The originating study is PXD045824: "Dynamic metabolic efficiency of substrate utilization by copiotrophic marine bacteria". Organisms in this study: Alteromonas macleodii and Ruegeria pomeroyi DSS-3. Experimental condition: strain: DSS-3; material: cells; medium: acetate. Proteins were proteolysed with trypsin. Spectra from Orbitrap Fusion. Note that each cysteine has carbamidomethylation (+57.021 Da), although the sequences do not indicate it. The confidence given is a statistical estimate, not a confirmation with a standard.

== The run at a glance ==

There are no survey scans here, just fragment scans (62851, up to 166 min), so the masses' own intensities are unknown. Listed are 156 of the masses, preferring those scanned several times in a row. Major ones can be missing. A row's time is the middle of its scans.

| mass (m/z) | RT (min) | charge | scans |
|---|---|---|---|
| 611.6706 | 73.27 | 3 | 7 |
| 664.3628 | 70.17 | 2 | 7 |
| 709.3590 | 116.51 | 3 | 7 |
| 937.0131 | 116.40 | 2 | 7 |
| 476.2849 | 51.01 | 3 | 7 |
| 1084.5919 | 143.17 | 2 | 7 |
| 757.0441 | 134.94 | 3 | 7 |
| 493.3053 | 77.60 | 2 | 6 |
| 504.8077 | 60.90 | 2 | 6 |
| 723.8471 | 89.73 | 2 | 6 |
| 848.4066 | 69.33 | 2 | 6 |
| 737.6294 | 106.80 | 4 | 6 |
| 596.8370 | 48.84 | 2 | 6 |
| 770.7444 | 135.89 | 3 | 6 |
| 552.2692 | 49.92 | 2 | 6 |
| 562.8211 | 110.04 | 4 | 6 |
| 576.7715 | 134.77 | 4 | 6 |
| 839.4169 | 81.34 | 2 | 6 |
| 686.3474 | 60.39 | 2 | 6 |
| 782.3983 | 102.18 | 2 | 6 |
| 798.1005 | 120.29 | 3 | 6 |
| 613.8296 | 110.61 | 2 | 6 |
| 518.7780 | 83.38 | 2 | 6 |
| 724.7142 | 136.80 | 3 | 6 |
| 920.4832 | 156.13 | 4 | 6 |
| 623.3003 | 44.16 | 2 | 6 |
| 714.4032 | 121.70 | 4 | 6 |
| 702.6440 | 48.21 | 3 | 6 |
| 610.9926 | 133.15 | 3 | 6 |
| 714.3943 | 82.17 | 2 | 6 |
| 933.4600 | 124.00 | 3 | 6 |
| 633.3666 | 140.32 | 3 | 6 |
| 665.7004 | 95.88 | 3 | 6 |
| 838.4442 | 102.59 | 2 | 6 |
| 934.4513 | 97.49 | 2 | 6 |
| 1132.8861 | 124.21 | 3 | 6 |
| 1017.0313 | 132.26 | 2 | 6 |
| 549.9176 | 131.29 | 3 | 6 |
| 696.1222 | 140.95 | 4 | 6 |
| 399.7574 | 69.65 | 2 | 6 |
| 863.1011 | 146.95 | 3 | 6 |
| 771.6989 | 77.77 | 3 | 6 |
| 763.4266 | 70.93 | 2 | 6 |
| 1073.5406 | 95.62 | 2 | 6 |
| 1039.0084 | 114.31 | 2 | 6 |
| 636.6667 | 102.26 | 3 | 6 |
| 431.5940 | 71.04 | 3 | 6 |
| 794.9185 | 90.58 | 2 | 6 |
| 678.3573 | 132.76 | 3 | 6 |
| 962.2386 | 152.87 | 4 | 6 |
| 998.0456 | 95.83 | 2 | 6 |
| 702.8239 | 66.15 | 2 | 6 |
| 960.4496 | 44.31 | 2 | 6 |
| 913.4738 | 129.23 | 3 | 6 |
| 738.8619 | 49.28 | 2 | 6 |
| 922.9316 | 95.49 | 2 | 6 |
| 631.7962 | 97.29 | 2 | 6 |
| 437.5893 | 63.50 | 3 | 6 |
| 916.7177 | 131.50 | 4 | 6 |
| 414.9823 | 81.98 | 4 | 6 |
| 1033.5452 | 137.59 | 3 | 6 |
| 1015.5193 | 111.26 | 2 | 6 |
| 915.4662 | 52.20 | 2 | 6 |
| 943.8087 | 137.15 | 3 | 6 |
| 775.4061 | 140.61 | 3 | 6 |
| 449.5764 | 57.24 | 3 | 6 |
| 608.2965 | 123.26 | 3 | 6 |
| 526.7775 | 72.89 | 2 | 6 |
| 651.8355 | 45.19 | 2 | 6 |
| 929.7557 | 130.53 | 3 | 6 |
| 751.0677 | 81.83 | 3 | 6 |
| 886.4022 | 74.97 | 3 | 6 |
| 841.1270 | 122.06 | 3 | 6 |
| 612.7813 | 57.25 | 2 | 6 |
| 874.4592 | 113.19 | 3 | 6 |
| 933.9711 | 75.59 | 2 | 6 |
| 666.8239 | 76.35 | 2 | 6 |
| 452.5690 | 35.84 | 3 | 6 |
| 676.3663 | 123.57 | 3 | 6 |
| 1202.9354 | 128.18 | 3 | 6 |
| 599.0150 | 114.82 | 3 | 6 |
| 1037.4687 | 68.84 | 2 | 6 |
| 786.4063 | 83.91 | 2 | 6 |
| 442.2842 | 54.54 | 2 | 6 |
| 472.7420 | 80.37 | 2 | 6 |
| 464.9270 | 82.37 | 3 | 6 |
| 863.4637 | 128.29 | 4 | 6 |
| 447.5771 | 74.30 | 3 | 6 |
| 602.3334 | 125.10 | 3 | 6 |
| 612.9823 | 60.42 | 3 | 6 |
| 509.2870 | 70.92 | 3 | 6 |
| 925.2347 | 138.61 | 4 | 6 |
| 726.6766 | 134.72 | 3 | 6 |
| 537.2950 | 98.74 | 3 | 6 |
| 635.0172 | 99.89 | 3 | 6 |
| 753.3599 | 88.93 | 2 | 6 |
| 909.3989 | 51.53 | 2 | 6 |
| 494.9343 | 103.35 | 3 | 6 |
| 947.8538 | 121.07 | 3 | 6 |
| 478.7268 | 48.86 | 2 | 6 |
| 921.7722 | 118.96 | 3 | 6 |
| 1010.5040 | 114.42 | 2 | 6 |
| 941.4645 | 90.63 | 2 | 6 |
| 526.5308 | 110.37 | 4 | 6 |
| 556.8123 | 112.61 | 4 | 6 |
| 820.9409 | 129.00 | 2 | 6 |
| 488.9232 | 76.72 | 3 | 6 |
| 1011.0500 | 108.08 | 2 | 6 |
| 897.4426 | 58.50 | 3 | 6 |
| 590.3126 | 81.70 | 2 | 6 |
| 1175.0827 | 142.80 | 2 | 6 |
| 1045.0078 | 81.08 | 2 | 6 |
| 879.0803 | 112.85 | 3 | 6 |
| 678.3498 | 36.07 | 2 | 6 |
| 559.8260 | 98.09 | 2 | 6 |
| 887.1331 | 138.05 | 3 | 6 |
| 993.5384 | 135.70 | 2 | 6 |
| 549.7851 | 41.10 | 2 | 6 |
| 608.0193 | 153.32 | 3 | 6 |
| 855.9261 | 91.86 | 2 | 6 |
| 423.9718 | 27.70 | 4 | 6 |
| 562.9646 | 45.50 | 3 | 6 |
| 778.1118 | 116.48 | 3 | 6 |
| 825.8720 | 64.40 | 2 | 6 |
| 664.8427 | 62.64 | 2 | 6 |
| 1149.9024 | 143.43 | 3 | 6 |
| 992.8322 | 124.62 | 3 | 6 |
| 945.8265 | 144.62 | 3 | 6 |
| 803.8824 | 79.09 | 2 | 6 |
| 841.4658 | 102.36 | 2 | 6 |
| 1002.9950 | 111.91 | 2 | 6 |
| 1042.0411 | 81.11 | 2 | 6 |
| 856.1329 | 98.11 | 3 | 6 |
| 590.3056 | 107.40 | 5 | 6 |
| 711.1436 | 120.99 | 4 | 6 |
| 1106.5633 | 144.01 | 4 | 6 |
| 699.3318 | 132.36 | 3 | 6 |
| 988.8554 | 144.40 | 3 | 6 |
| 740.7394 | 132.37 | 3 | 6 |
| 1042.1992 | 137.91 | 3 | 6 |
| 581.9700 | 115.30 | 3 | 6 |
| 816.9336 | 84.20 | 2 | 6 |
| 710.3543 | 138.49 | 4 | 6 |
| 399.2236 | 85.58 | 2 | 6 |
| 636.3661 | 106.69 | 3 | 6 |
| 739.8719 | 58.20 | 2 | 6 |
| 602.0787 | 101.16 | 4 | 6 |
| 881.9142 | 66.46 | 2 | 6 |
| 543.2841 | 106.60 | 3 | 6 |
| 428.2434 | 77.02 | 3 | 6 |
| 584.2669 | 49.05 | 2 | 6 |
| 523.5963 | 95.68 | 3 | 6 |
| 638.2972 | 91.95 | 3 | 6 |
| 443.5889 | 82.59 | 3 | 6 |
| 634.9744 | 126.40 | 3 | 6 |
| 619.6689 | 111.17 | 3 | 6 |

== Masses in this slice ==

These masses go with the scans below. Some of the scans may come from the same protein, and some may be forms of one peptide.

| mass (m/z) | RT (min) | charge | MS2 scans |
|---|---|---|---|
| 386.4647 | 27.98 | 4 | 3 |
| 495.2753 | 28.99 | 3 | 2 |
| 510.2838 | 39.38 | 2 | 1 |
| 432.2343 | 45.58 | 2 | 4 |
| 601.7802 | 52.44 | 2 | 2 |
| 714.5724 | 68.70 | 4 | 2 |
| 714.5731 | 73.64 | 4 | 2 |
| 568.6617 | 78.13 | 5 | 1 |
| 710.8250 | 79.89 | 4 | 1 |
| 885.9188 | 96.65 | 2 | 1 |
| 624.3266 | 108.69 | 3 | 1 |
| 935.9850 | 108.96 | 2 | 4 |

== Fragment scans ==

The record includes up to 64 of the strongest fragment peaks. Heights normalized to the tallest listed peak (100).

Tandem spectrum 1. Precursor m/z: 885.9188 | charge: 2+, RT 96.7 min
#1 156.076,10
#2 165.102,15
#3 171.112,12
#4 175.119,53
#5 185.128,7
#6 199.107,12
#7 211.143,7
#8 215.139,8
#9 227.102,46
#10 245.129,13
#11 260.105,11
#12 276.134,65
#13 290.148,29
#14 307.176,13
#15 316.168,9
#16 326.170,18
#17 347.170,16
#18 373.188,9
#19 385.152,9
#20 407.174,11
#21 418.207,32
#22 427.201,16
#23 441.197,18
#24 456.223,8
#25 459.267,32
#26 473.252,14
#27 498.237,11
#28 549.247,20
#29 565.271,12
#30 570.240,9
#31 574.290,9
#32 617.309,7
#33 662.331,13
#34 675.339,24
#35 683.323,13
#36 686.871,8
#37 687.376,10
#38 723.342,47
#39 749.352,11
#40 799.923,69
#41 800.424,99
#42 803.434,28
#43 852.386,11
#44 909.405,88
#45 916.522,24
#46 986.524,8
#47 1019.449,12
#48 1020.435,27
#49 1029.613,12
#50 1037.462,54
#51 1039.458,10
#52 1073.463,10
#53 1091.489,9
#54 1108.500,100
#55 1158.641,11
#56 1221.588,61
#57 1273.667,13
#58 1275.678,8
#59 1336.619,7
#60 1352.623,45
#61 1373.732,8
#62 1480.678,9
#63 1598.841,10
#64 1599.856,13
Peptide call: no reliable match
Some peaks fit a peptide that may have been co-isolated: AAFQMLAQGEGTFQDR/2 at m/z 885.42, with y1 (175.12); b3 (290.15); b4 (418.21); b5 (549.25); y4 (565.27); b6 (662.33); y6 (723.34); y7 (852.39); y8 (909.41); y9 (1037.46); y10 (1108.50); y11 (1221.59); b13 (1352.62); y13 (1480.68)

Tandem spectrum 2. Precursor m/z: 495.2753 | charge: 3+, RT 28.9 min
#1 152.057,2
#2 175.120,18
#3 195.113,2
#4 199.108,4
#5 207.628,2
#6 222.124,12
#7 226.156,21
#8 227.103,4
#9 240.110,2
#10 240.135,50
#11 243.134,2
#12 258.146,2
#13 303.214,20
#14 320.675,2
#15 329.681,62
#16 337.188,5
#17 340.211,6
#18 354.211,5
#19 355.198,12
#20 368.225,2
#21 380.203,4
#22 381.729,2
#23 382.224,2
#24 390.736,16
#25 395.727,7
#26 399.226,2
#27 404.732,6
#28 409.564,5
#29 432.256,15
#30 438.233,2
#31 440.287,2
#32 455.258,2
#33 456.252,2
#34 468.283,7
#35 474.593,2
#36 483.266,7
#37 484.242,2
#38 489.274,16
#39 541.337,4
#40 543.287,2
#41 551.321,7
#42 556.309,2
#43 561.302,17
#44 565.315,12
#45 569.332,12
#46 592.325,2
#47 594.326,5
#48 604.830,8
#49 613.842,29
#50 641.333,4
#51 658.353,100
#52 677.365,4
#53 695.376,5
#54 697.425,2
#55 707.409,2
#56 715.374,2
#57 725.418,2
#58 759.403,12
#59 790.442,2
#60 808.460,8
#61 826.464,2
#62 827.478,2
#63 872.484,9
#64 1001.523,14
Peptide call: EKPKELTPEEKR
P(correct): 0.99
Source protein: NAD(P) transhydrogenase subunit alpha (pntA, Q5LPM8)
Fragment annotation:
#1 152.057,2 "?"
#2 175.120,18 "y1"
#3 195.113,2 "?"
#4 199.108,4 "internal TP"
#5 207.628,2 "y3-H2O++"
#6 222.124,12 "?"
#7 226.156,21 "internal KP"
#8 227.103,4 "internal PE"
#9 240.110,2 "?"
#10 240.135,50 "b2-H2O"
#11 243.134,2 "internal EL"
#12 258.146,2 "b2"
#13 303.214,20 "y2"
#14 320.675,2 "y5-H2O++"
#15 329.681,62 "y5++"
#16 337.188,5 "b3-H2O"
#17 340.211,6 "?"
#18 354.211,5 "b6-H2O++"
#19 355.198,12 "b3"
#20 368.225,2 "?"
#21 380.203,4 "y6++"
#22 381.729,2 "?"
#23 382.224,2 "?"
#24 390.736,16 "?"
#25 395.727,7 "?"
#26 399.226,2 "?"
#27 404.732,6 "b7-H2O++"
#28 409.564,5 "y10+++"
#29 432.256,15 "y3"
#30 438.233,2 "?"
#31 440.287,2 "?"
#32 455.258,2 "?"
#33 456.252,2 "?"
#34 468.283,7 "internal PKEL"
#35 474.593,2 "?"
#36 483.266,7 "?"
#37 484.242,2 "internal PEEK"
#38 489.274,16 "prec-H2O+++"
#39 541.337,4 "?"
#40 543.287,2 "y4-H2O"
#41 551.321,7 "?"
#42 556.309,2 "y9-H2O++"
#43 561.302,17 "y4"
#44 565.315,12 "y9++"
#45 569.332,12 "internal PKELT"
#46 592.325,2 "?"
#47 594.326,5 "b5-H2O"
#48 604.830,8 "y10-H2O++"
#49 613.842,29 "y10++"
#50 641.333,4 "y5-NH3"
#51 658.353,100 "y5"
#52 677.365,4 "?"
#53 695.376,5 "?"
#54 697.425,2 "a6"
#55 707.409,2 "b6-H2O"
#56 715.374,2 "?"
#57 725.418,2 "b6"
#58 759.403,12 "y6"
#59 790.442,2 "?"
#60 808.460,8 "b7-H2O"
#61 826.464,2 "b7"
#62 827.478,2 "?"
#63 872.484,9 "y7"
#64 1001.523,14 "y8"

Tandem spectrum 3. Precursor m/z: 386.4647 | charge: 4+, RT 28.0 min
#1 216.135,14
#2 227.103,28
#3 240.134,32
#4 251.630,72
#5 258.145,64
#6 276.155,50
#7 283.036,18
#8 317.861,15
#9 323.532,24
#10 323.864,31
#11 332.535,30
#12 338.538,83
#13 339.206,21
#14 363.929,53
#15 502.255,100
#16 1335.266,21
Peptide call: SKEKPKELTPEEK
P(correct): 0.90
Source protein: NAD(P) transhydrogenase subunit alpha (pntA, Q5LPM8)
Fragment annotation:
#1 216.135,14 "b2"
#2 227.103,28 "internal PE"
#3 240.134,32 "?"
#4 251.630,72 "y4++"
#5 258.145,64 "y2-H2O"
#6 276.155,50 "y2"
#7 283.036,18 "?"
#8 317.861,15 "?"
#9 323.532,24 "?"
#10 323.864,31 "?"
#11 332.535,30 "?"
#12 338.538,83 "?"
#13 339.206,21 "?"
#14 363.929,53 "?"
#15 502.255,100 "y4"
#16 1335.266,21 "?"

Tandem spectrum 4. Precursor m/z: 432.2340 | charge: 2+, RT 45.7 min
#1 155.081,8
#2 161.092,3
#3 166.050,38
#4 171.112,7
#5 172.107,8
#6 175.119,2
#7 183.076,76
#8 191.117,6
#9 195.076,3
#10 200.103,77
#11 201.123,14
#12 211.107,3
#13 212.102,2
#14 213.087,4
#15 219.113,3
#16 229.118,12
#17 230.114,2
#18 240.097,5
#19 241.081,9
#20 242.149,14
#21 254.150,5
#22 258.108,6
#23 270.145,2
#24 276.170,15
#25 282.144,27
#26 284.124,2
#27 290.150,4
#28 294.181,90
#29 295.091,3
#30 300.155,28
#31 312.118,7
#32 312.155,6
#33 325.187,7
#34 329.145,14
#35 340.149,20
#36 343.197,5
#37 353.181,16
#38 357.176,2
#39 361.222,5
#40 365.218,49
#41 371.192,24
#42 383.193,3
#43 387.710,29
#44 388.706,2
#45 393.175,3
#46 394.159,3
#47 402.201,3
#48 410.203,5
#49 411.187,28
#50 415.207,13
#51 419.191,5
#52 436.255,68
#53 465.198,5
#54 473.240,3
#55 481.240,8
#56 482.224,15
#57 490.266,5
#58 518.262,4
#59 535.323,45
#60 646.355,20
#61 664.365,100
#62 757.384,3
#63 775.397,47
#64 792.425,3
Peptide call: AQEVAAFK
P(correct): 0.99
Source protein: NAD(P) transhydrogenase subunit alpha (pntA, Q5LPM8)
Fragment annotation:
#1 155.081,8 "?"
#2 161.092,3 "?"
#3 166.050,38 "?"
#4 171.112,7 "internal VA"
#5 172.107,8 "a2"
#6 175.119,2 "?"
#7 183.076,76 "b2-NH3"
#8 191.117,6 "internal AF-CO"
#9 195.076,3 "?"
#10 200.103,77 "b2"
#11 201.123,14 "internal EV-CO"
#12 211.107,3 "internal EV-H2O"
#13 212.102,2 "?"
#14 213.087,4 "?"
#15 219.113,3 "internal AF"
#16 229.118,12 "internal EV"
#17 230.114,2 "internal QE-CO"
#18 240.097,5 "internal QE-H2O"
#19 241.081,9 "?"
#20 242.149,14 "internal VAA"
#21 254.150,5 "?"
#22 258.108,6 "internal QE"
#23 270.145,2 "?"
#24 276.170,15 "y2-H2O"
#25 282.144,27 "internal EVA-H2O"
#26 284.124,2 "?"
#27 290.150,4 "internal AAF"
#28 294.181,90 "y2"
#29 295.091,3 "?"
#30 300.155,28 "internal EVA"
#31 312.118,7 "b3-NH3"
#32 312.155,6 "?"
#33 325.187,7 "?"
#34 329.145,14 "b3"
#35 340.149,20 "?"
#36 343.197,5 "?"
#37 353.181,16 "?"
#38 357.176,2 "internal QEV"
#39 361.222,5 "?"
#40 365.218,49 "y3"
#41 371.192,24 "internal EVAA"
#42 383.193,3 "?"
#43 387.710,29 "y7-H2O++"
#44 388.706,2 "?"
#45 393.175,3 "?"
#46 394.159,3 "?"
#47 402.201,3 "?"
#48 410.203,5 "b4-H2O"
#49 411.187,28 "b4-NH3"
#50 415.207,13 "?"
#51 419.191,5 "?"
#52 436.255,68 "y4"
#53 465.198,5 "?"
#54 473.240,3 "?"
#55 481.240,8 "b5-H2O"
#56 482.224,15 "b5-NH3"
#57 490.266,5 "?"
#58 518.262,4 "?"
#59 535.323,45 "y5"
#60 646.355,20 "y6-H2O"
#61 664.365,100 "y6"
#62 757.384,3 "?"
#63 775.397,47 "y7-NH3"
#64 792.425,3 "y7"

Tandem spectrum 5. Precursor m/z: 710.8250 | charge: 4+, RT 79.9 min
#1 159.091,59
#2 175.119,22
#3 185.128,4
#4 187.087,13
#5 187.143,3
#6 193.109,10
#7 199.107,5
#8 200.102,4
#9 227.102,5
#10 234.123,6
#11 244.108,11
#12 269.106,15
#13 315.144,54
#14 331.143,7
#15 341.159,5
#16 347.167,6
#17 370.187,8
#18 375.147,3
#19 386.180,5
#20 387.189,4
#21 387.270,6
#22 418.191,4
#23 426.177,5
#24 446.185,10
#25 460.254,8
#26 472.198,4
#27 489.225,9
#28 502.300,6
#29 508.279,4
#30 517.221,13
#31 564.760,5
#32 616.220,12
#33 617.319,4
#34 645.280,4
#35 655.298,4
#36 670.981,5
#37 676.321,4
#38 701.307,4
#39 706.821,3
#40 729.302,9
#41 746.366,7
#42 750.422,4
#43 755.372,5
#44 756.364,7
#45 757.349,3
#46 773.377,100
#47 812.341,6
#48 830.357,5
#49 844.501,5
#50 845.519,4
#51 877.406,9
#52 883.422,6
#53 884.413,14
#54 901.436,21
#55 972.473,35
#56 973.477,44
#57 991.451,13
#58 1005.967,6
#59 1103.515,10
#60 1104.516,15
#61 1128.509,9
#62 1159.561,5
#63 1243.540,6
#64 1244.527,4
Peptide call: HMMTDLTPEKDGQIN[+0.9840]HNMEDDVIR
P(correct): 0.75
Not ruled out: HMMTDLTPEKDGQINHNMEDDVIR with an M+1 precursor, 0.20
A deamidated peptide is hard to tell from a heavier isotope of the unmodified one.
Source protein: NAD(P) transhydrogenase subunit alpha (pntA, Q5LPM8)
Fragment annotation for the first candidate:
#1 159.091,59 "?"
#2 175.119,22 "y1"
#3 185.128,4 "?"
#4 187.087,13 "?"
#5 187.143,3 "?"
#6 193.109,10 "?"
#7 199.107,5 "?"
#8 200.102,4 "?"
#9 227.102,5 "?"
#10 234.123,6 "?"
#11 244.108,11 "?"
#12 269.106,15 "b2"
#13 315.144,54 "?"
#14 331.143,7 "?"
#15 341.159,5 "?"
#16 347.167,6 "?"
#17 370.187,8 "?"
#18 375.147,3 "?"
#19 386.180,5 "?"
#20 387.189,4 "?"
#21 387.270,6 "y3"
#22 418.191,4 "?"
#23 426.177,5 "?"
#24 446.185,10 "?"
#25 460.254,8 "?"
#26 472.198,4 "?"
#27 489.225,9 "?"
#28 502.300,6 "y4"
#29 508.279,4 "?"
#30 517.221,13 "?"
#31 564.760,5 "y9++"
#32 616.220,12 "b5"
#33 617.319,4 "y5"
#34 645.280,4 "?"
#35 655.298,4 "b17+++"
#36 670.981,5 "y17+++"
#37 676.321,4 "?"
#38 701.307,4 "a6"
#39 706.821,3 "?"
#40 729.302,9 "b6"
#41 746.366,7 "y6"
#42 750.422,4 "?"
#43 755.372,5 "?"
#44 756.364,7 "?"
#45 757.349,3 "?"
#46 773.377,100 "?"
#47 812.341,6 "b7-H2O"
#48 830.357,5 "b7"
#49 844.501,5 "?"
#50 845.519,4 "?"
#51 877.406,9 "y7"
#52 883.422,6 "?"
#53 884.413,14 "y15-NH3++"
#54 901.436,21 "?"
#55 972.473,35 "?"
#56 973.477,44 "?"
#57 991.451,13 "y8"
#58 1005.967,6 "y17++"
#59 1103.515,10 "?"
#60 1104.516,15 "y19-NH3++"
#61 1128.509,9 "y9"
#62 1159.561,5 "?"
#63 1243.540,6 "y10"
#64 1244.527,4 "?"

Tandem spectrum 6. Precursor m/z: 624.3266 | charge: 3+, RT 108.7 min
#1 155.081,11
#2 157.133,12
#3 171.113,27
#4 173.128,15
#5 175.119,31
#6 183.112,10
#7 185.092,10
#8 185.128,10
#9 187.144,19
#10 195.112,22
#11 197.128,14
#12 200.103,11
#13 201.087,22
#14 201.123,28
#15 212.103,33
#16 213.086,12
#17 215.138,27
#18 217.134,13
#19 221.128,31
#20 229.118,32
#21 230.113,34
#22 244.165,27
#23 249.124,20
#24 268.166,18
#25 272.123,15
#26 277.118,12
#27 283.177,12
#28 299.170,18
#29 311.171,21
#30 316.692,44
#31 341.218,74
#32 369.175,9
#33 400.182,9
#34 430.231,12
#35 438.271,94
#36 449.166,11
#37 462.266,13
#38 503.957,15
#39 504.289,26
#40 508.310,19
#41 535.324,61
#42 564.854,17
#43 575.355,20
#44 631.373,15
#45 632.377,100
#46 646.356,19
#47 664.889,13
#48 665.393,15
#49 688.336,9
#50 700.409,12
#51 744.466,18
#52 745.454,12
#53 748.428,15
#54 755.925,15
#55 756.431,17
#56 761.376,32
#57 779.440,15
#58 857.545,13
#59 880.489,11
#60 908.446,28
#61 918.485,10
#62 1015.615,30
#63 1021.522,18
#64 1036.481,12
Peptide call: GATVTFEGDITFPPPPPK
P(correct): 0.99
Source protein: NAD(P) transhydrogenase subunit alpha (pntA, Q5LPM8)
Fragment annotation:
#1 155.081,11 "?"
#2 157.133,12 "?"
#3 171.113,27 "y3++"
#4 173.128,15 "internal TV-CO"
#5 175.119,31 "?"
#6 183.112,10 "internal TV-H2O"
#7 185.092,10 "?"
#8 185.128,10 "?"
#9 187.144,19 "internal IT-CO"
#10 195.112,22 "internal PP"
#11 197.128,14 "internal IT-H2O"
#12 200.103,11 "?"
#13 201.087,22 "?"
#14 201.123,28 "internal TV"
#15 212.103,33 "b3-H2O"
#16 213.086,12 "?"
#17 215.138,27 "internal IT"
#18 217.134,13 "?"
#19 221.128,31 "internal TF-CO"
#20 229.118,32 "internal DI"
#21 230.113,34 "b3"
#22 244.165,27 "y2"
#23 249.124,20 "internal TF"
#24 268.166,18 "y5++"
#25 272.123,15 "?"
#26 277.118,12 "internal FE"
#27 283.177,12 "?"
#28 299.170,18 "?"
#29 311.171,21 "b4-H2O"
#30 316.692,44 "y6++"
#31 341.218,74 "y3"
#32 369.175,9 "?"
#33 400.182,9 "?"
#34 430.231,12 "b5"
#35 438.271,94 "y4"
#36 449.166,11 "internal FEGD"
#37 462.266,13 "?"
#38 503.957,15 "?"
#39 504.289,26 "?"
#40 508.310,19 "?"
#41 535.324,61 "y5"
#42 564.854,17 "?"
#43 575.355,20 "?"
#44 631.373,15 "?"
#45 632.377,100 "y6"
#46 646.356,19 "?"
#47 664.889,13 "?"
#48 665.393,15 "?"
#49 688.336,9 "b7-H2O"
#50 700.409,12 "?"
#51 744.466,18 "?"
#52 745.454,12 "?"
#53 748.428,15 "?"
#54 755.925,15 "?"
#55 756.431,17 "?"
#56 761.376,32 "?"
#57 779.440,15 "y7"
#58 857.545,13 "?"
#59 880.489,11 "y8"
#60 908.446,28 "?"
#61 918.485,10 "?"
#62 1015.615,30 "?"
#63 1021.522,18 "?"
#64 1036.481,12 "?"

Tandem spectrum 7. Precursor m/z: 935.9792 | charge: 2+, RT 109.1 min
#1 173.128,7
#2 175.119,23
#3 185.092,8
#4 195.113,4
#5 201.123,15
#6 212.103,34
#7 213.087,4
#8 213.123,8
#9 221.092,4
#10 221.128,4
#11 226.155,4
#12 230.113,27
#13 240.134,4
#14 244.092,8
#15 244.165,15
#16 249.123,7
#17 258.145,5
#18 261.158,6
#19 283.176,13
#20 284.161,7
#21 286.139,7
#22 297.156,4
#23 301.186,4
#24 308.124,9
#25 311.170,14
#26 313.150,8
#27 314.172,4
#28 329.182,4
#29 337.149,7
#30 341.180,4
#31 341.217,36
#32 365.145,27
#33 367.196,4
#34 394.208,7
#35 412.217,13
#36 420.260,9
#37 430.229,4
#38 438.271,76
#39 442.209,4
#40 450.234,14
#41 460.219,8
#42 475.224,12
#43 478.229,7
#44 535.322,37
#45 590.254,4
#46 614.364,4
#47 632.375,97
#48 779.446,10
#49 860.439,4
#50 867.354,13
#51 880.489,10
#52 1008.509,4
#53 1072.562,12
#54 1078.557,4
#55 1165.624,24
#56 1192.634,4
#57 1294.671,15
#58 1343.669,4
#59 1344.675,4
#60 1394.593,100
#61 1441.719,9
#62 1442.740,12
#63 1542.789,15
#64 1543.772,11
Same neutral mass as scan 6, in a different charge state and at about the same time. The peaks in common include scan 6's b5, y2, y3, y4, y5, y6, y7 and y8.
Peptide call: GATVTFEGDITFPPPPPK
P(correct): 0.99
Source protein: NAD(P) transhydrogenase subunit alpha (pntA, Q5LPM8)
Fragment annotation:
#1 173.128,7 "internal TV-CO"
#2 175.119,23 "?"
#3 185.092,8 "?"
#4 195.113,4 "internal PP"
#5 201.123,15 "internal TV"
#6 212.103,34 "b3-H2O"
#7 213.087,4 "?"
#8 213.123,8 "?"
#9 221.092,4 "?"
#10 221.128,4 "internal TF-CO"
#11 226.155,4 "y2-H2O"
#12 230.113,27 "b3"
#13 240.134,4 "?"
#14 244.092,8 "?"
#15 244.165,15 "y2"
#16 249.123,7 "internal TF"
#17 258.145,5 "?"
#18 261.158,6 "?"
#19 283.176,13 "?"
#20 284.161,7 "?"
#21 286.139,7 "internal GDI"
#22 297.156,4 "?"
#23 301.186,4 "a4"
#24 308.124,9 "?"
#25 311.170,14 "b4-H2O"
#26 313.150,8 "?"
#27 314.172,4 "?"
#28 329.182,4 "b4"
#29 337.149,7 "?"
#30 341.180,4 "?"
#31 341.217,36 "y3"
#32 365.145,27 "?"
#33 367.196,4 "?"
#34 394.208,7 "?"
#35 412.217,13 "b5-H2O"
#36 420.260,9 "y4-H2O"
#37 430.229,4 "b5"
#38 438.271,76 "y4"
#39 442.209,4 "?"
#40 450.234,14 "?"
#41 460.219,8 "?"
#42 475.224,12 "?"
#43 478.229,7 "?"
#44 535.322,37 "y5"
#45 590.254,4 "?"
#46 614.364,4 "?"
#47 632.375,97 "y6"
#48 779.446,10 "y7"
#49 860.439,4 "?"
#50 867.354,13 "?"
#51 880.489,10 "y8"
#52 1008.509,4 "?"
#53 1072.562,12 "?"
#54 1078.557,4 "?"
#55 1165.624,24 "y11"
#56 1192.634,4 "?"
#57 1294.671,15 "y12"
#58 1343.669,4 "?"
#59 1344.675,4 "?"
#60 1394.593,100 "?"
#61 1441.719,9 "y13"
#62 1442.740,12 "?"
#63 1542.789,15 "y14"
#64 1543.772,11 "?"

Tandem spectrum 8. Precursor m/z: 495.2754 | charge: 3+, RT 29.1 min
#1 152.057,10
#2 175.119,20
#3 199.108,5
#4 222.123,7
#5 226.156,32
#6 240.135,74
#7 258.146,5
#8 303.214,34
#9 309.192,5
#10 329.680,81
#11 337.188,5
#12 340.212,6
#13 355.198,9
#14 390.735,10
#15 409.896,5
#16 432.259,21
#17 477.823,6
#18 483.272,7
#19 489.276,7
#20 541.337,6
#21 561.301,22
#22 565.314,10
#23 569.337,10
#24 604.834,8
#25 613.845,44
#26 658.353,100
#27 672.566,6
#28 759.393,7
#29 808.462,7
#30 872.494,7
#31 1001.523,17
Same precursor as scan 2 and at about the same time. Recurring here: scan 2's y4, y5, y5++, y6, y7, y8, y9++ and y10++.
Peptide call: EKPKELTPEEKR
P(correct): 0.99
Source protein: NAD(P) transhydrogenase subunit alpha (pntA, Q5LPM8)
Fragment annotation:
#1 152.057,10 "?"
#2 175.119,20 "y1"
#3 199.108,5 "internal TP"
#4 222.123,7 "?"
#5 226.156,32 "internal KP"
#6 240.135,74 "b2-H2O"
#7 258.146,5 "b2"
#8 303.214,34 "y2"
#9 309.192,5 "?"
#10 329.680,81 "y5++"
#11 337.188,5 "b3-H2O"
#12 340.212,6 "?"
#13 355.198,9 "b3"
#14 390.735,10 "?"
#15 409.896,5 "?"
#16 432.259,21 "y3"
#17 477.823,6 "?"
#18 483.272,7 "?"
#19 489.276,7 "prec-H2O+++"
#20 541.337,6 "?"
#21 561.301,22 "y4"
#22 565.314,10 "y9++"
#23 569.337,10 "?"
#24 604.834,8 "y10-H2O++"
#25 613.845,44 "y10++"
#26 658.353,100 "y5"
#27 672.566,6 "?"
#28 759.393,7 "y6"
#29 808.462,7 "b7-H2O"
#30 872.494,7 "y7"
#31 1001.523,17 "y8"

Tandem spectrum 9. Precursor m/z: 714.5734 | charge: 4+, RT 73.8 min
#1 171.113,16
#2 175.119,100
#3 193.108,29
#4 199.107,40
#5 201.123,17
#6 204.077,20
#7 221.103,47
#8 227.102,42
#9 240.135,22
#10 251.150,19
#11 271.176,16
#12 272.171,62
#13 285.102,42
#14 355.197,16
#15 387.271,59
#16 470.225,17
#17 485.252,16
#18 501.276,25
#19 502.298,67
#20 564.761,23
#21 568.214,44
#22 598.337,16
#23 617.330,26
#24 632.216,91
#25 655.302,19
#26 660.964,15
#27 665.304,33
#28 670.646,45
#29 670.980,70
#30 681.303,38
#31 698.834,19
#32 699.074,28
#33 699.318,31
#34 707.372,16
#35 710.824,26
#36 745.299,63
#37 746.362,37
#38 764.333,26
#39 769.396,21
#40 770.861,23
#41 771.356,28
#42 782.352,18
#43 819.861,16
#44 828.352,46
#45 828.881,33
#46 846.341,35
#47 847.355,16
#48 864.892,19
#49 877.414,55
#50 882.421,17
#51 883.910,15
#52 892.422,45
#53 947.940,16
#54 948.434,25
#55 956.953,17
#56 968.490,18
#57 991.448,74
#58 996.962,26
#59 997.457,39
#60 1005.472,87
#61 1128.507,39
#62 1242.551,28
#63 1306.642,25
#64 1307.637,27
Peptide call: HM[+15.9949]MTDLTPEKDGQINHNMEDDVIR
P(correct): 0.95
Source protein: NAD(P) transhydrogenase subunit alpha (pntA, Q5LPM8)
Fragment annotation:
#1 171.113,16 "internal TP-CO"
#2 175.119,100 "y1"
#3 193.108,29 "?"
#4 199.107,40 "internal TP"
#5 201.123,17 "?"
#6 204.077,20 "?"
#7 221.103,47 "b2-CH4SO"
#8 227.102,42 "internal PE"
#9 240.135,22 "?"
#10 251.150,19 "?"
#11 271.176,16 "y2-NH3"
#12 272.171,62 "?"
#13 285.102,42 "b2"
#14 355.197,16 "internal PEK"
#15 387.271,59 "y3"
#16 470.225,17 "internal PEKD"
#17 485.252,16 "?"
#18 501.276,25 "?"
#19 502.298,67 "y4"
#20 564.761,23 "y9++"
#21 568.214,44 "b5-CH4SO"
#22 598.337,16 "?"
#23 617.330,26 "y5"
#24 632.216,91 "b5"
#25 655.302,19 "internal PEKDGQ"
#26 660.964,15 "?"
#27 665.304,33 "?"
#28 670.646,45 "y17+++"
#29 670.980,70 "y17+++ isotope"
#30 681.303,38 "b6-CH4SO"
#31 698.834,19 "?"
#32 699.074,28 "?"
#33 699.318,31 "?"
#34 707.372,16 "?"
#35 710.824,26 "?"
#36 745.299,63 "b6"
#37 746.362,37 "y6"
#38 764.333,26 "?"
#39 769.396,21 "?"
#40 770.861,23 "y13++"
#41 771.356,28 "y13++ isotope"
#42 782.352,18 "b7-CH4SO"
#43 819.861,16 "y14-NH3++"
#44 828.352,46 "?"
#45 828.881,33 "?"
#46 846.341,35 "b7"
#47 847.355,16 "?"
#48 864.892,19 "?"
#49 877.414,55 "y7"
#50 882.421,17 "?"
#51 883.910,15 "y15-NH3++"
#52 892.422,45 "y15++"
#53 947.940,16 "y16-H2O++"
#54 948.434,25 "y16-NH3++"
#55 956.953,17 "y16++"
#56 968.490,18 "?"
#57 991.448,74 "y8"
#58 996.962,26 "y17-NH3++"
#59 997.457,39 "y17-NH3++ isotope"
#60 1005.472,87 "y17++"
#61 1128.507,39 "y9"
#62 1242.551,28 "y10"
#63 1306.642,25 "?"
#64 1307.637,27 "?"

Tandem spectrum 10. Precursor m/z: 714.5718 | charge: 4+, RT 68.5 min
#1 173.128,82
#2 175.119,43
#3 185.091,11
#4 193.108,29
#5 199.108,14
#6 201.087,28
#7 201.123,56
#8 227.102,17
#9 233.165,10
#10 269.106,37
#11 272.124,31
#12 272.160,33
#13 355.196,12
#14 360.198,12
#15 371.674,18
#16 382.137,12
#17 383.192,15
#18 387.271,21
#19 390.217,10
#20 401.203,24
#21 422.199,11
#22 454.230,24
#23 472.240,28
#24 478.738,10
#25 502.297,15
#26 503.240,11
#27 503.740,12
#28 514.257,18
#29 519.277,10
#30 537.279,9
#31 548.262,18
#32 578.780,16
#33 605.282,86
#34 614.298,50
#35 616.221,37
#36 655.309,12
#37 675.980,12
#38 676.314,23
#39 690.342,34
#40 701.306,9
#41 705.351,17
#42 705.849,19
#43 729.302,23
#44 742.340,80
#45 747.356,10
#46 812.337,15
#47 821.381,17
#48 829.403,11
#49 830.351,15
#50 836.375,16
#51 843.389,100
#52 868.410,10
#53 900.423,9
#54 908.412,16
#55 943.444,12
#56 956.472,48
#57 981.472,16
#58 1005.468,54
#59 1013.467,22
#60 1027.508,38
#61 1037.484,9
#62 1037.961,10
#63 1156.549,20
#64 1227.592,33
The same precursor as scan 9, but 5 min earlier. A modification may sit on another residue here, which would move the fragments between the two sites. The peaks in common include scan 9's y1, y3 and y4.
Peptide call: HMMTDLTPEKDGQINHNM[+15.9949]EDDVIR
P(correct): 0.90
Source protein: NAD(P) transhydrogenase subunit alpha (pntA, Q5LPM8)
Fragment annotation:
#1 173.128,82 "?"
#2 175.119,43 "y1"
#3 185.091,11 "?"
#4 193.108,29 "?"
#5 199.108,14 "?"
#6 201.087,28 "?"
#7 201.123,56 "?"
#8 227.102,17 "?"
#9 233.165,10 "?"
#10 269.106,37 "b2"
#11 272.124,31 "?"
#12 272.160,33 "?"
#13 355.196,12 "?"
#14 360.198,12 "?"
#15 371.674,18 "?"
#16 382.137,12 "b3-H2O"
#17 383.192,15 "?"
#18 387.271,21 "y3"
#19 390.217,10 "?"
#20 401.203,24 "?"
#21 422.199,11 "?"
#22 454.230,24 "?"
#23 472.240,28 "?"
#24 478.738,10 "?"
#25 502.297,15 "y4"
#26 503.240,11 "?"
#27 503.740,12 "?"
#28 514.257,18 "?"
#29 519.277,10 "?"
#30 537.279,9 "?"
#31 548.262,18 "?"
#32 578.780,16 "?"
#33 605.282,86 "?"
#34 614.298,50 "?"
#35 616.221,37 "b5"
#36 655.309,12 "?"
#37 675.980,12 "y17+++"
#38 676.314,23 "y17+++ isotope"
#39 690.342,34 "?"
#40 701.306,9 "a6"
#41 705.351,17 "?"
#42 705.849,19 "?"
#43 729.302,23 "b6"
#44 742.340,80 "?"
#45 747.356,10 "y19+++"
#46 812.337,15 "b7-H2O"
#47 821.381,17 "?"
#48 829.403,11 "y7-CH4SO"
#49 830.351,15 "b7"
#50 836.375,16 "y14++"
#51 843.389,100 "?"
#52 868.410,10 "?"
#53 900.423,9 "y15++"
#54 908.412,16 "?"
#55 943.444,12 "y8-CH4SO"
#56 956.472,48 "?"
#57 981.472,16 "y17-CH4SO++"
#58 1005.468,54 "?"
#59 1013.467,22 "y17++"
#60 1027.508,38 "?"
#61 1037.484,9 "?"
#62 1037.961,10 "?"
#63 1156.549,20 "?"
#64 1227.592,33 "?"

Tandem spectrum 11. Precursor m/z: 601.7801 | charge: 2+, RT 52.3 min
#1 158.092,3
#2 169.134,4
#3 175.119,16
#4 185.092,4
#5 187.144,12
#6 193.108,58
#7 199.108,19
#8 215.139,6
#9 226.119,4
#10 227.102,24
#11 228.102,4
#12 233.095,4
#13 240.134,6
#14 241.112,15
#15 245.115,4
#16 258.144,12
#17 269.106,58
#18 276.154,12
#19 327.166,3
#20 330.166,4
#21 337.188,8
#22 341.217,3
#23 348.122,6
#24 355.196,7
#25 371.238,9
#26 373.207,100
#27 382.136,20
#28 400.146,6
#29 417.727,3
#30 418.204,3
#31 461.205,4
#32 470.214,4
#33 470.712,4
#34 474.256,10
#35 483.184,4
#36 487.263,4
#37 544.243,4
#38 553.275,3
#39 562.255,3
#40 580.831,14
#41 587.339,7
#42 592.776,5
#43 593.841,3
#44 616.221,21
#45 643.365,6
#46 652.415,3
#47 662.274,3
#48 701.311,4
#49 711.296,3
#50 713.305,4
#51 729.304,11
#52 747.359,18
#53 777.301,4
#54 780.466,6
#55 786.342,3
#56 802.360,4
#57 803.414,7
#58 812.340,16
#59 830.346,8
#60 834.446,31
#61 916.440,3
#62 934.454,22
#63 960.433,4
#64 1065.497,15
Relative to scan 10, this peptide measures about 1652.71 Da lighter. Shared peaks include that scan's b2, b5, b6 and b7.
Peptide call: HMMTDLTPEK
P(correct): 0.99
Source protein: NAD(P) transhydrogenase subunit alpha (pntA, Q5LPM8)
Fragment annotation:
#1 158.092,3 "?"
#2 169.134,4 "?"
#3 175.119,16 "?"
#4 185.092,4 "?"
#5 187.144,12 "internal LT-CO"
#6 193.108,58 "?"
#7 199.108,19 "internal TP"
#8 215.139,6 "internal LT"
#9 226.119,4 "?"
#10 227.102,24 "internal PE"
#11 228.102,4 "?"
#12 233.095,4 "internal MT"
#13 240.134,6 "?"
#14 241.112,15 "a2"
#15 245.115,4 "?"
#16 258.144,12 "y2-H2O"
#17 269.106,58 "b2"
#18 276.154,12 "y2"
#19 327.166,3 "?"
#20 330.166,4 "internal TDL"
#21 337.188,8 "?"
#22 341.217,3 "?"
#23 348.122,6 "internal MTD"
#24 355.196,7 "y3-H2O"
#25 371.238,9 "?"
#26 373.207,100 "y3"
#27 382.136,20 "b3-H2O"
#28 400.146,6 "b3"
#29 417.727,3 "?"
#30 418.204,3 "?"
#31 461.205,4 "internal MTDL"
#32 470.214,4 "?"
#33 470.712,4 "?"
#34 474.256,10 "y4"
#35 483.184,4 "b4-H2O"
#36 487.263,4 "?"
#37 544.243,4 "?"
#38 553.275,3 "?"
#39 562.255,3 "?"
#40 580.831,14 "?"
#41 587.339,7 "y5"
#42 592.776,5 "prec-H2O++"
#43 593.841,3 "?"
#44 616.221,21 "b5"
#45 643.365,6 "?"
#46 652.415,3 "?"
#47 662.274,3 "?"
#48 701.311,4 "a6"
#49 711.296,3 "b6-H2O"
#50 713.305,4 "?"
#51 729.304,11 "b6"
#52 747.359,18 "?"
#53 777.301,4 "?"
#54 780.466,6 "?"
#55 786.342,3 "?"
#56 802.360,4 "a7"
#57 803.414,7 "y7"
#58 812.340,16 "b7-H2O"
#59 830.346,8 "b7"
#60 834.446,31 "?"
#61 916.440,3 "y8-H2O"
#62 934.454,22 "y8"
#63 960.433,4 "?"
#64 1065.497,15 "y9"

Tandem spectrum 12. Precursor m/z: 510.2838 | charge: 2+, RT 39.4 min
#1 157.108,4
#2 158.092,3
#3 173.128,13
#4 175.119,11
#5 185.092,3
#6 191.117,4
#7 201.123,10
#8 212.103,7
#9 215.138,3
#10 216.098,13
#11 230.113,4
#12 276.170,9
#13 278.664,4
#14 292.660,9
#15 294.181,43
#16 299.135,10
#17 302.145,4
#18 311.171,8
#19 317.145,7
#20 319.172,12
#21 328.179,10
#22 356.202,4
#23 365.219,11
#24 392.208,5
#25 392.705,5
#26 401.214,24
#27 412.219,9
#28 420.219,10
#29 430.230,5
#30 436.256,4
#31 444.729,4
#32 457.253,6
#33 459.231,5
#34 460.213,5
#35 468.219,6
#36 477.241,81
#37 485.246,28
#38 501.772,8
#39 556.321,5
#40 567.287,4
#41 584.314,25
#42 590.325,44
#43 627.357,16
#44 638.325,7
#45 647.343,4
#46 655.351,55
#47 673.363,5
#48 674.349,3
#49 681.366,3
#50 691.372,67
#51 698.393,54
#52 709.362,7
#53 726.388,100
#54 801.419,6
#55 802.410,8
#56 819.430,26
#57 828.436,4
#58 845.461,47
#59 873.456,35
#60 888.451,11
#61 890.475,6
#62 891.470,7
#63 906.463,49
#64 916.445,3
Relative to scan 4, the neutral mass is about 156.10 Da heavier. The peaks in common include scan 4's y2, y3 and y4. Moved by the same mass: scan 4's b2 to 356.20 (b3 here), b3 to 485.25 (b4 here).
Peptide call: RAQEVAAFK
P(correct): 0.99
Source protein: NAD(P) transhydrogenase subunit alpha (pntA, Q5LPM8)
Fragment annotation:
#1 157.108,4 "?"
#2 158.092,3 "?"
#3 173.128,13 "?"
#4 175.119,11 "?"
#5 185.092,3 "?"
#6 191.117,4 "?"
#7 201.123,10 "?"
#8 212.103,7 "?"
#9 215.138,3 "?"
#10 216.098,13 "?"
#11 230.113,4 "?"
#12 276.170,9 "y2-H2O"
#13 278.664,4 "?"
#14 292.660,9 "b5++"
#15 294.181,43 "y2"
#16 299.135,10 "?"
#17 302.145,4 "?"
#18 311.171,8 "?"
#19 317.145,7 "?"
#20 319.172,12 "b6-H2O++"
#21 328.179,10 "b6++"
#22 356.202,4 "b3"
#23 365.219,11 "y3"
#24 392.208,5 "?"
#25 392.705,5 "?"
#26 401.214,24 "?"
#27 412.219,9 "?"
#28 420.219,10 "?"
#29 430.230,5 "?"
#30 436.256,4 "y4"
#31 444.729,4 "?"
#32 457.253,6 "a4"
#33 459.231,5 "?"
#34 460.213,5 "?"
#35 468.219,6 "b4-NH3"
#36 477.241,81 "?"
#37 485.246,28 "b4"
#38 501.772,8 "prec-NH3++"
#39 556.321,5 "a5"
#40 567.287,4 "b5-NH3"
#41 584.314,25 "b5"
#42 590.325,44 "?"
#43 627.357,16 "a6"
#44 638.325,7 "b6-NH3"
#45 647.343,4 "y6-NH3"
#46 655.351,55 "b6"
#47 673.363,5 "?"
#48 674.349,3 "?"
#49 681.366,3 "?"
#50 691.372,67 "?"
#51 698.393,54 "a7"
#52 709.362,7 "b7-NH3"
#53 726.388,100 "b7"
#54 801.419,6 "?"
#55 802.410,8 "?"
#56 819.430,26 "?"
#57 828.436,4 "?"
#58 845.461,47 "a8"
#59 873.456,35 "b8"
#60 888.451,11 "?"
#61 890.475,6 "?"
#62 891.470,7 "?"
#63 906.463,49 "?"
#64 916.445,3 "?"
Probable second peptide in the scan: ISQTLGTGSR/2 at m/z 510.28, with y1 (175.12); b2 (201.12); y4 (420.22); b4 (430.23); y5 (477.24); y6 (590.33); y7 (691.37); y8 (819.43); y9 (906.46)

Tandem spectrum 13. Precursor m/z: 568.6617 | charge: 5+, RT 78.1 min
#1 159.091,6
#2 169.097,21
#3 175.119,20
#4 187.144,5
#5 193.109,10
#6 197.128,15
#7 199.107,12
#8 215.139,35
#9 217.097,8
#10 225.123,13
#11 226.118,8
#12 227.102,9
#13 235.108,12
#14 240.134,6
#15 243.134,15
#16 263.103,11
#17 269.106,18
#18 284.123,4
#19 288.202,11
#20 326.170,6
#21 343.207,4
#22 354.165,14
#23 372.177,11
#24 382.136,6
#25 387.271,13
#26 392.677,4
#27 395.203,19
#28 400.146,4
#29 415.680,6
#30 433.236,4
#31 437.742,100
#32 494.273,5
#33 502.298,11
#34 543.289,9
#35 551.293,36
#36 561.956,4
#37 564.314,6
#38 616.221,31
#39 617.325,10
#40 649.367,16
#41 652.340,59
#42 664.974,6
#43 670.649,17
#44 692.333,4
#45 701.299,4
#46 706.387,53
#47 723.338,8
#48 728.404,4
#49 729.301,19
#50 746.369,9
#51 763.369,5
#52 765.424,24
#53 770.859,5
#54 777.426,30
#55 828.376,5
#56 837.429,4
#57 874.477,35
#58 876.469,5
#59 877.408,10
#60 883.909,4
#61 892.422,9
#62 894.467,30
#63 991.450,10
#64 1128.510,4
Against scan 10, this peptide measures about 15.99 Da lighter. Shared peaks include scan 10's b2, b5, b6, y1, y3 and y4. Moved by the same mass, divided by the ion's charge: scan 10's y14++ to 828.38, y15++ to 892.42, y17+++ to 670.65.
Peptide call: HMMTDLTPEKDGQINHNMEDDVIR
P(correct): 0.99
Source protein: NAD(P) transhydrogenase subunit alpha (pntA, Q5LPM8)
Fragment annotation:
#1 159.091,6 "?"
#2 169.097,21 "?"
#3 175.119,20 "y1"
#4 187.144,5 "?"
#5 193.109,10 "?"
#6 197.128,15 "?"
#7 199.107,12 "?"
#8 215.139,35 "?"
#9 217.097,8 "?"
#10 225.123,13 "?"
#11 226.118,8 "?"
#12 227.102,9 "?"
#13 235.108,12 "?"
#14 240.134,6 "?"
#15 243.134,15 "?"
#16 263.103,11 "?"
#17 269.106,18 "b2"
#18 284.123,4 "?"
#19 288.202,11 "y2"
#20 326.170,6 "?"
#21 343.207,4 "?"
#22 354.165,14 "?"
#23 372.177,11 "?"
#24 382.136,6 "b3-H2O"
#25 387.271,13 "y3"
#26 392.677,4 "?"
#27 395.203,19 "?"
#28 400.146,4 "b3"
#29 415.680,6 "b7++"
#30 433.236,4 "?"
#31 437.742,100 "?"
#32 494.273,5 "?"
#33 502.298,11 "y4"
#34 543.289,9 "?"
#35 551.293,36 "?"
#36 561.956,4 "?"
#37 564.314,6 "?"
#38 616.221,31 "b5"
#39 617.325,10 "y5"
#40 649.367,16 "?"
#41 652.340,59 "?"
#42 664.974,6 "?"
#43 670.649,17 "y17+++"
#44 692.333,4 "?"
#45 701.299,4 "?"
#46 706.387,53 "?"
#47 723.338,8 "?"
#48 728.404,4 "?"
#49 729.301,19 "b6"
#50 746.369,9 "y6"
#51 763.369,5 "?"
#52 765.424,24 "?"
#53 770.859,5 "y13++"
#54 777.426,30 "?"
#55 828.376,5 "y14++"
#56 837.429,4 "?"
#57 874.477,35 "?"
#58 876.469,5 "?"
#59 877.408,10 "y7"
#60 883.909,4 "y15-NH3++"
#61 892.422,9 "y15++"
#62 894.467,30 "?"
#63 991.450,10 "y8"
#64 1128.510,4 "y9"
Probable second peptide in the scan: ELEITGVGYR/2 at m/z 568.80, with b2 (243.13); b3 (372.18); y3 (395.20); y4 (494.27); y5 (551.29); y6 (652.34); y7 (765.42); y8 (894.47)

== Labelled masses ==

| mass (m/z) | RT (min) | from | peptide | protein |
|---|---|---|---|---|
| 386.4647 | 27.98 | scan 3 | SKEKPKELTPEEK | pntA |
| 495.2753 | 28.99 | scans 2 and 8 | EKPKELTPEEKR | pntA |
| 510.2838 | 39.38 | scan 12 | RAQEVAAFK | pntA |
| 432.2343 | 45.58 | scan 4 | AQEVAAFK | pntA |
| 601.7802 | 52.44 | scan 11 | HMMTDLTPEK | pntA |
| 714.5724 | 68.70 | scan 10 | HMMTDLTPEKDGQINHNM[+15.9949]EDDVIR | pntA |
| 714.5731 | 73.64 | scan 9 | HM[+15.9949]MTDLTPEKDGQINHNMEDDVIR | pntA |
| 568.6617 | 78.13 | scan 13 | HMMTDLTPEKDGQINHNMEDDVIR | pntA |
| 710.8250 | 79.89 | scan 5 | HMMTDLTPEKDGQIN[+0.9840]HNMEDDVIR (uncertain) | pntA |
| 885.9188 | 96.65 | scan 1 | unlabelled | - |
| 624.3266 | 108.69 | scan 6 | GATVTFEGDITFPPPPPK | pntA |
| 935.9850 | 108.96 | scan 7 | GATVTFEGDITFPPPPPK | pntA |

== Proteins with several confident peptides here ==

- Scans 2, 3, 4, 5, 6, 7, 8, 9, 10, 11, 12 and 13: 7 peptides of NAD(P) transhydrogenase subunit alpha (pntA, Q5LPM8). These scans cover residues 338-379 and 387-408 of its 523 residues.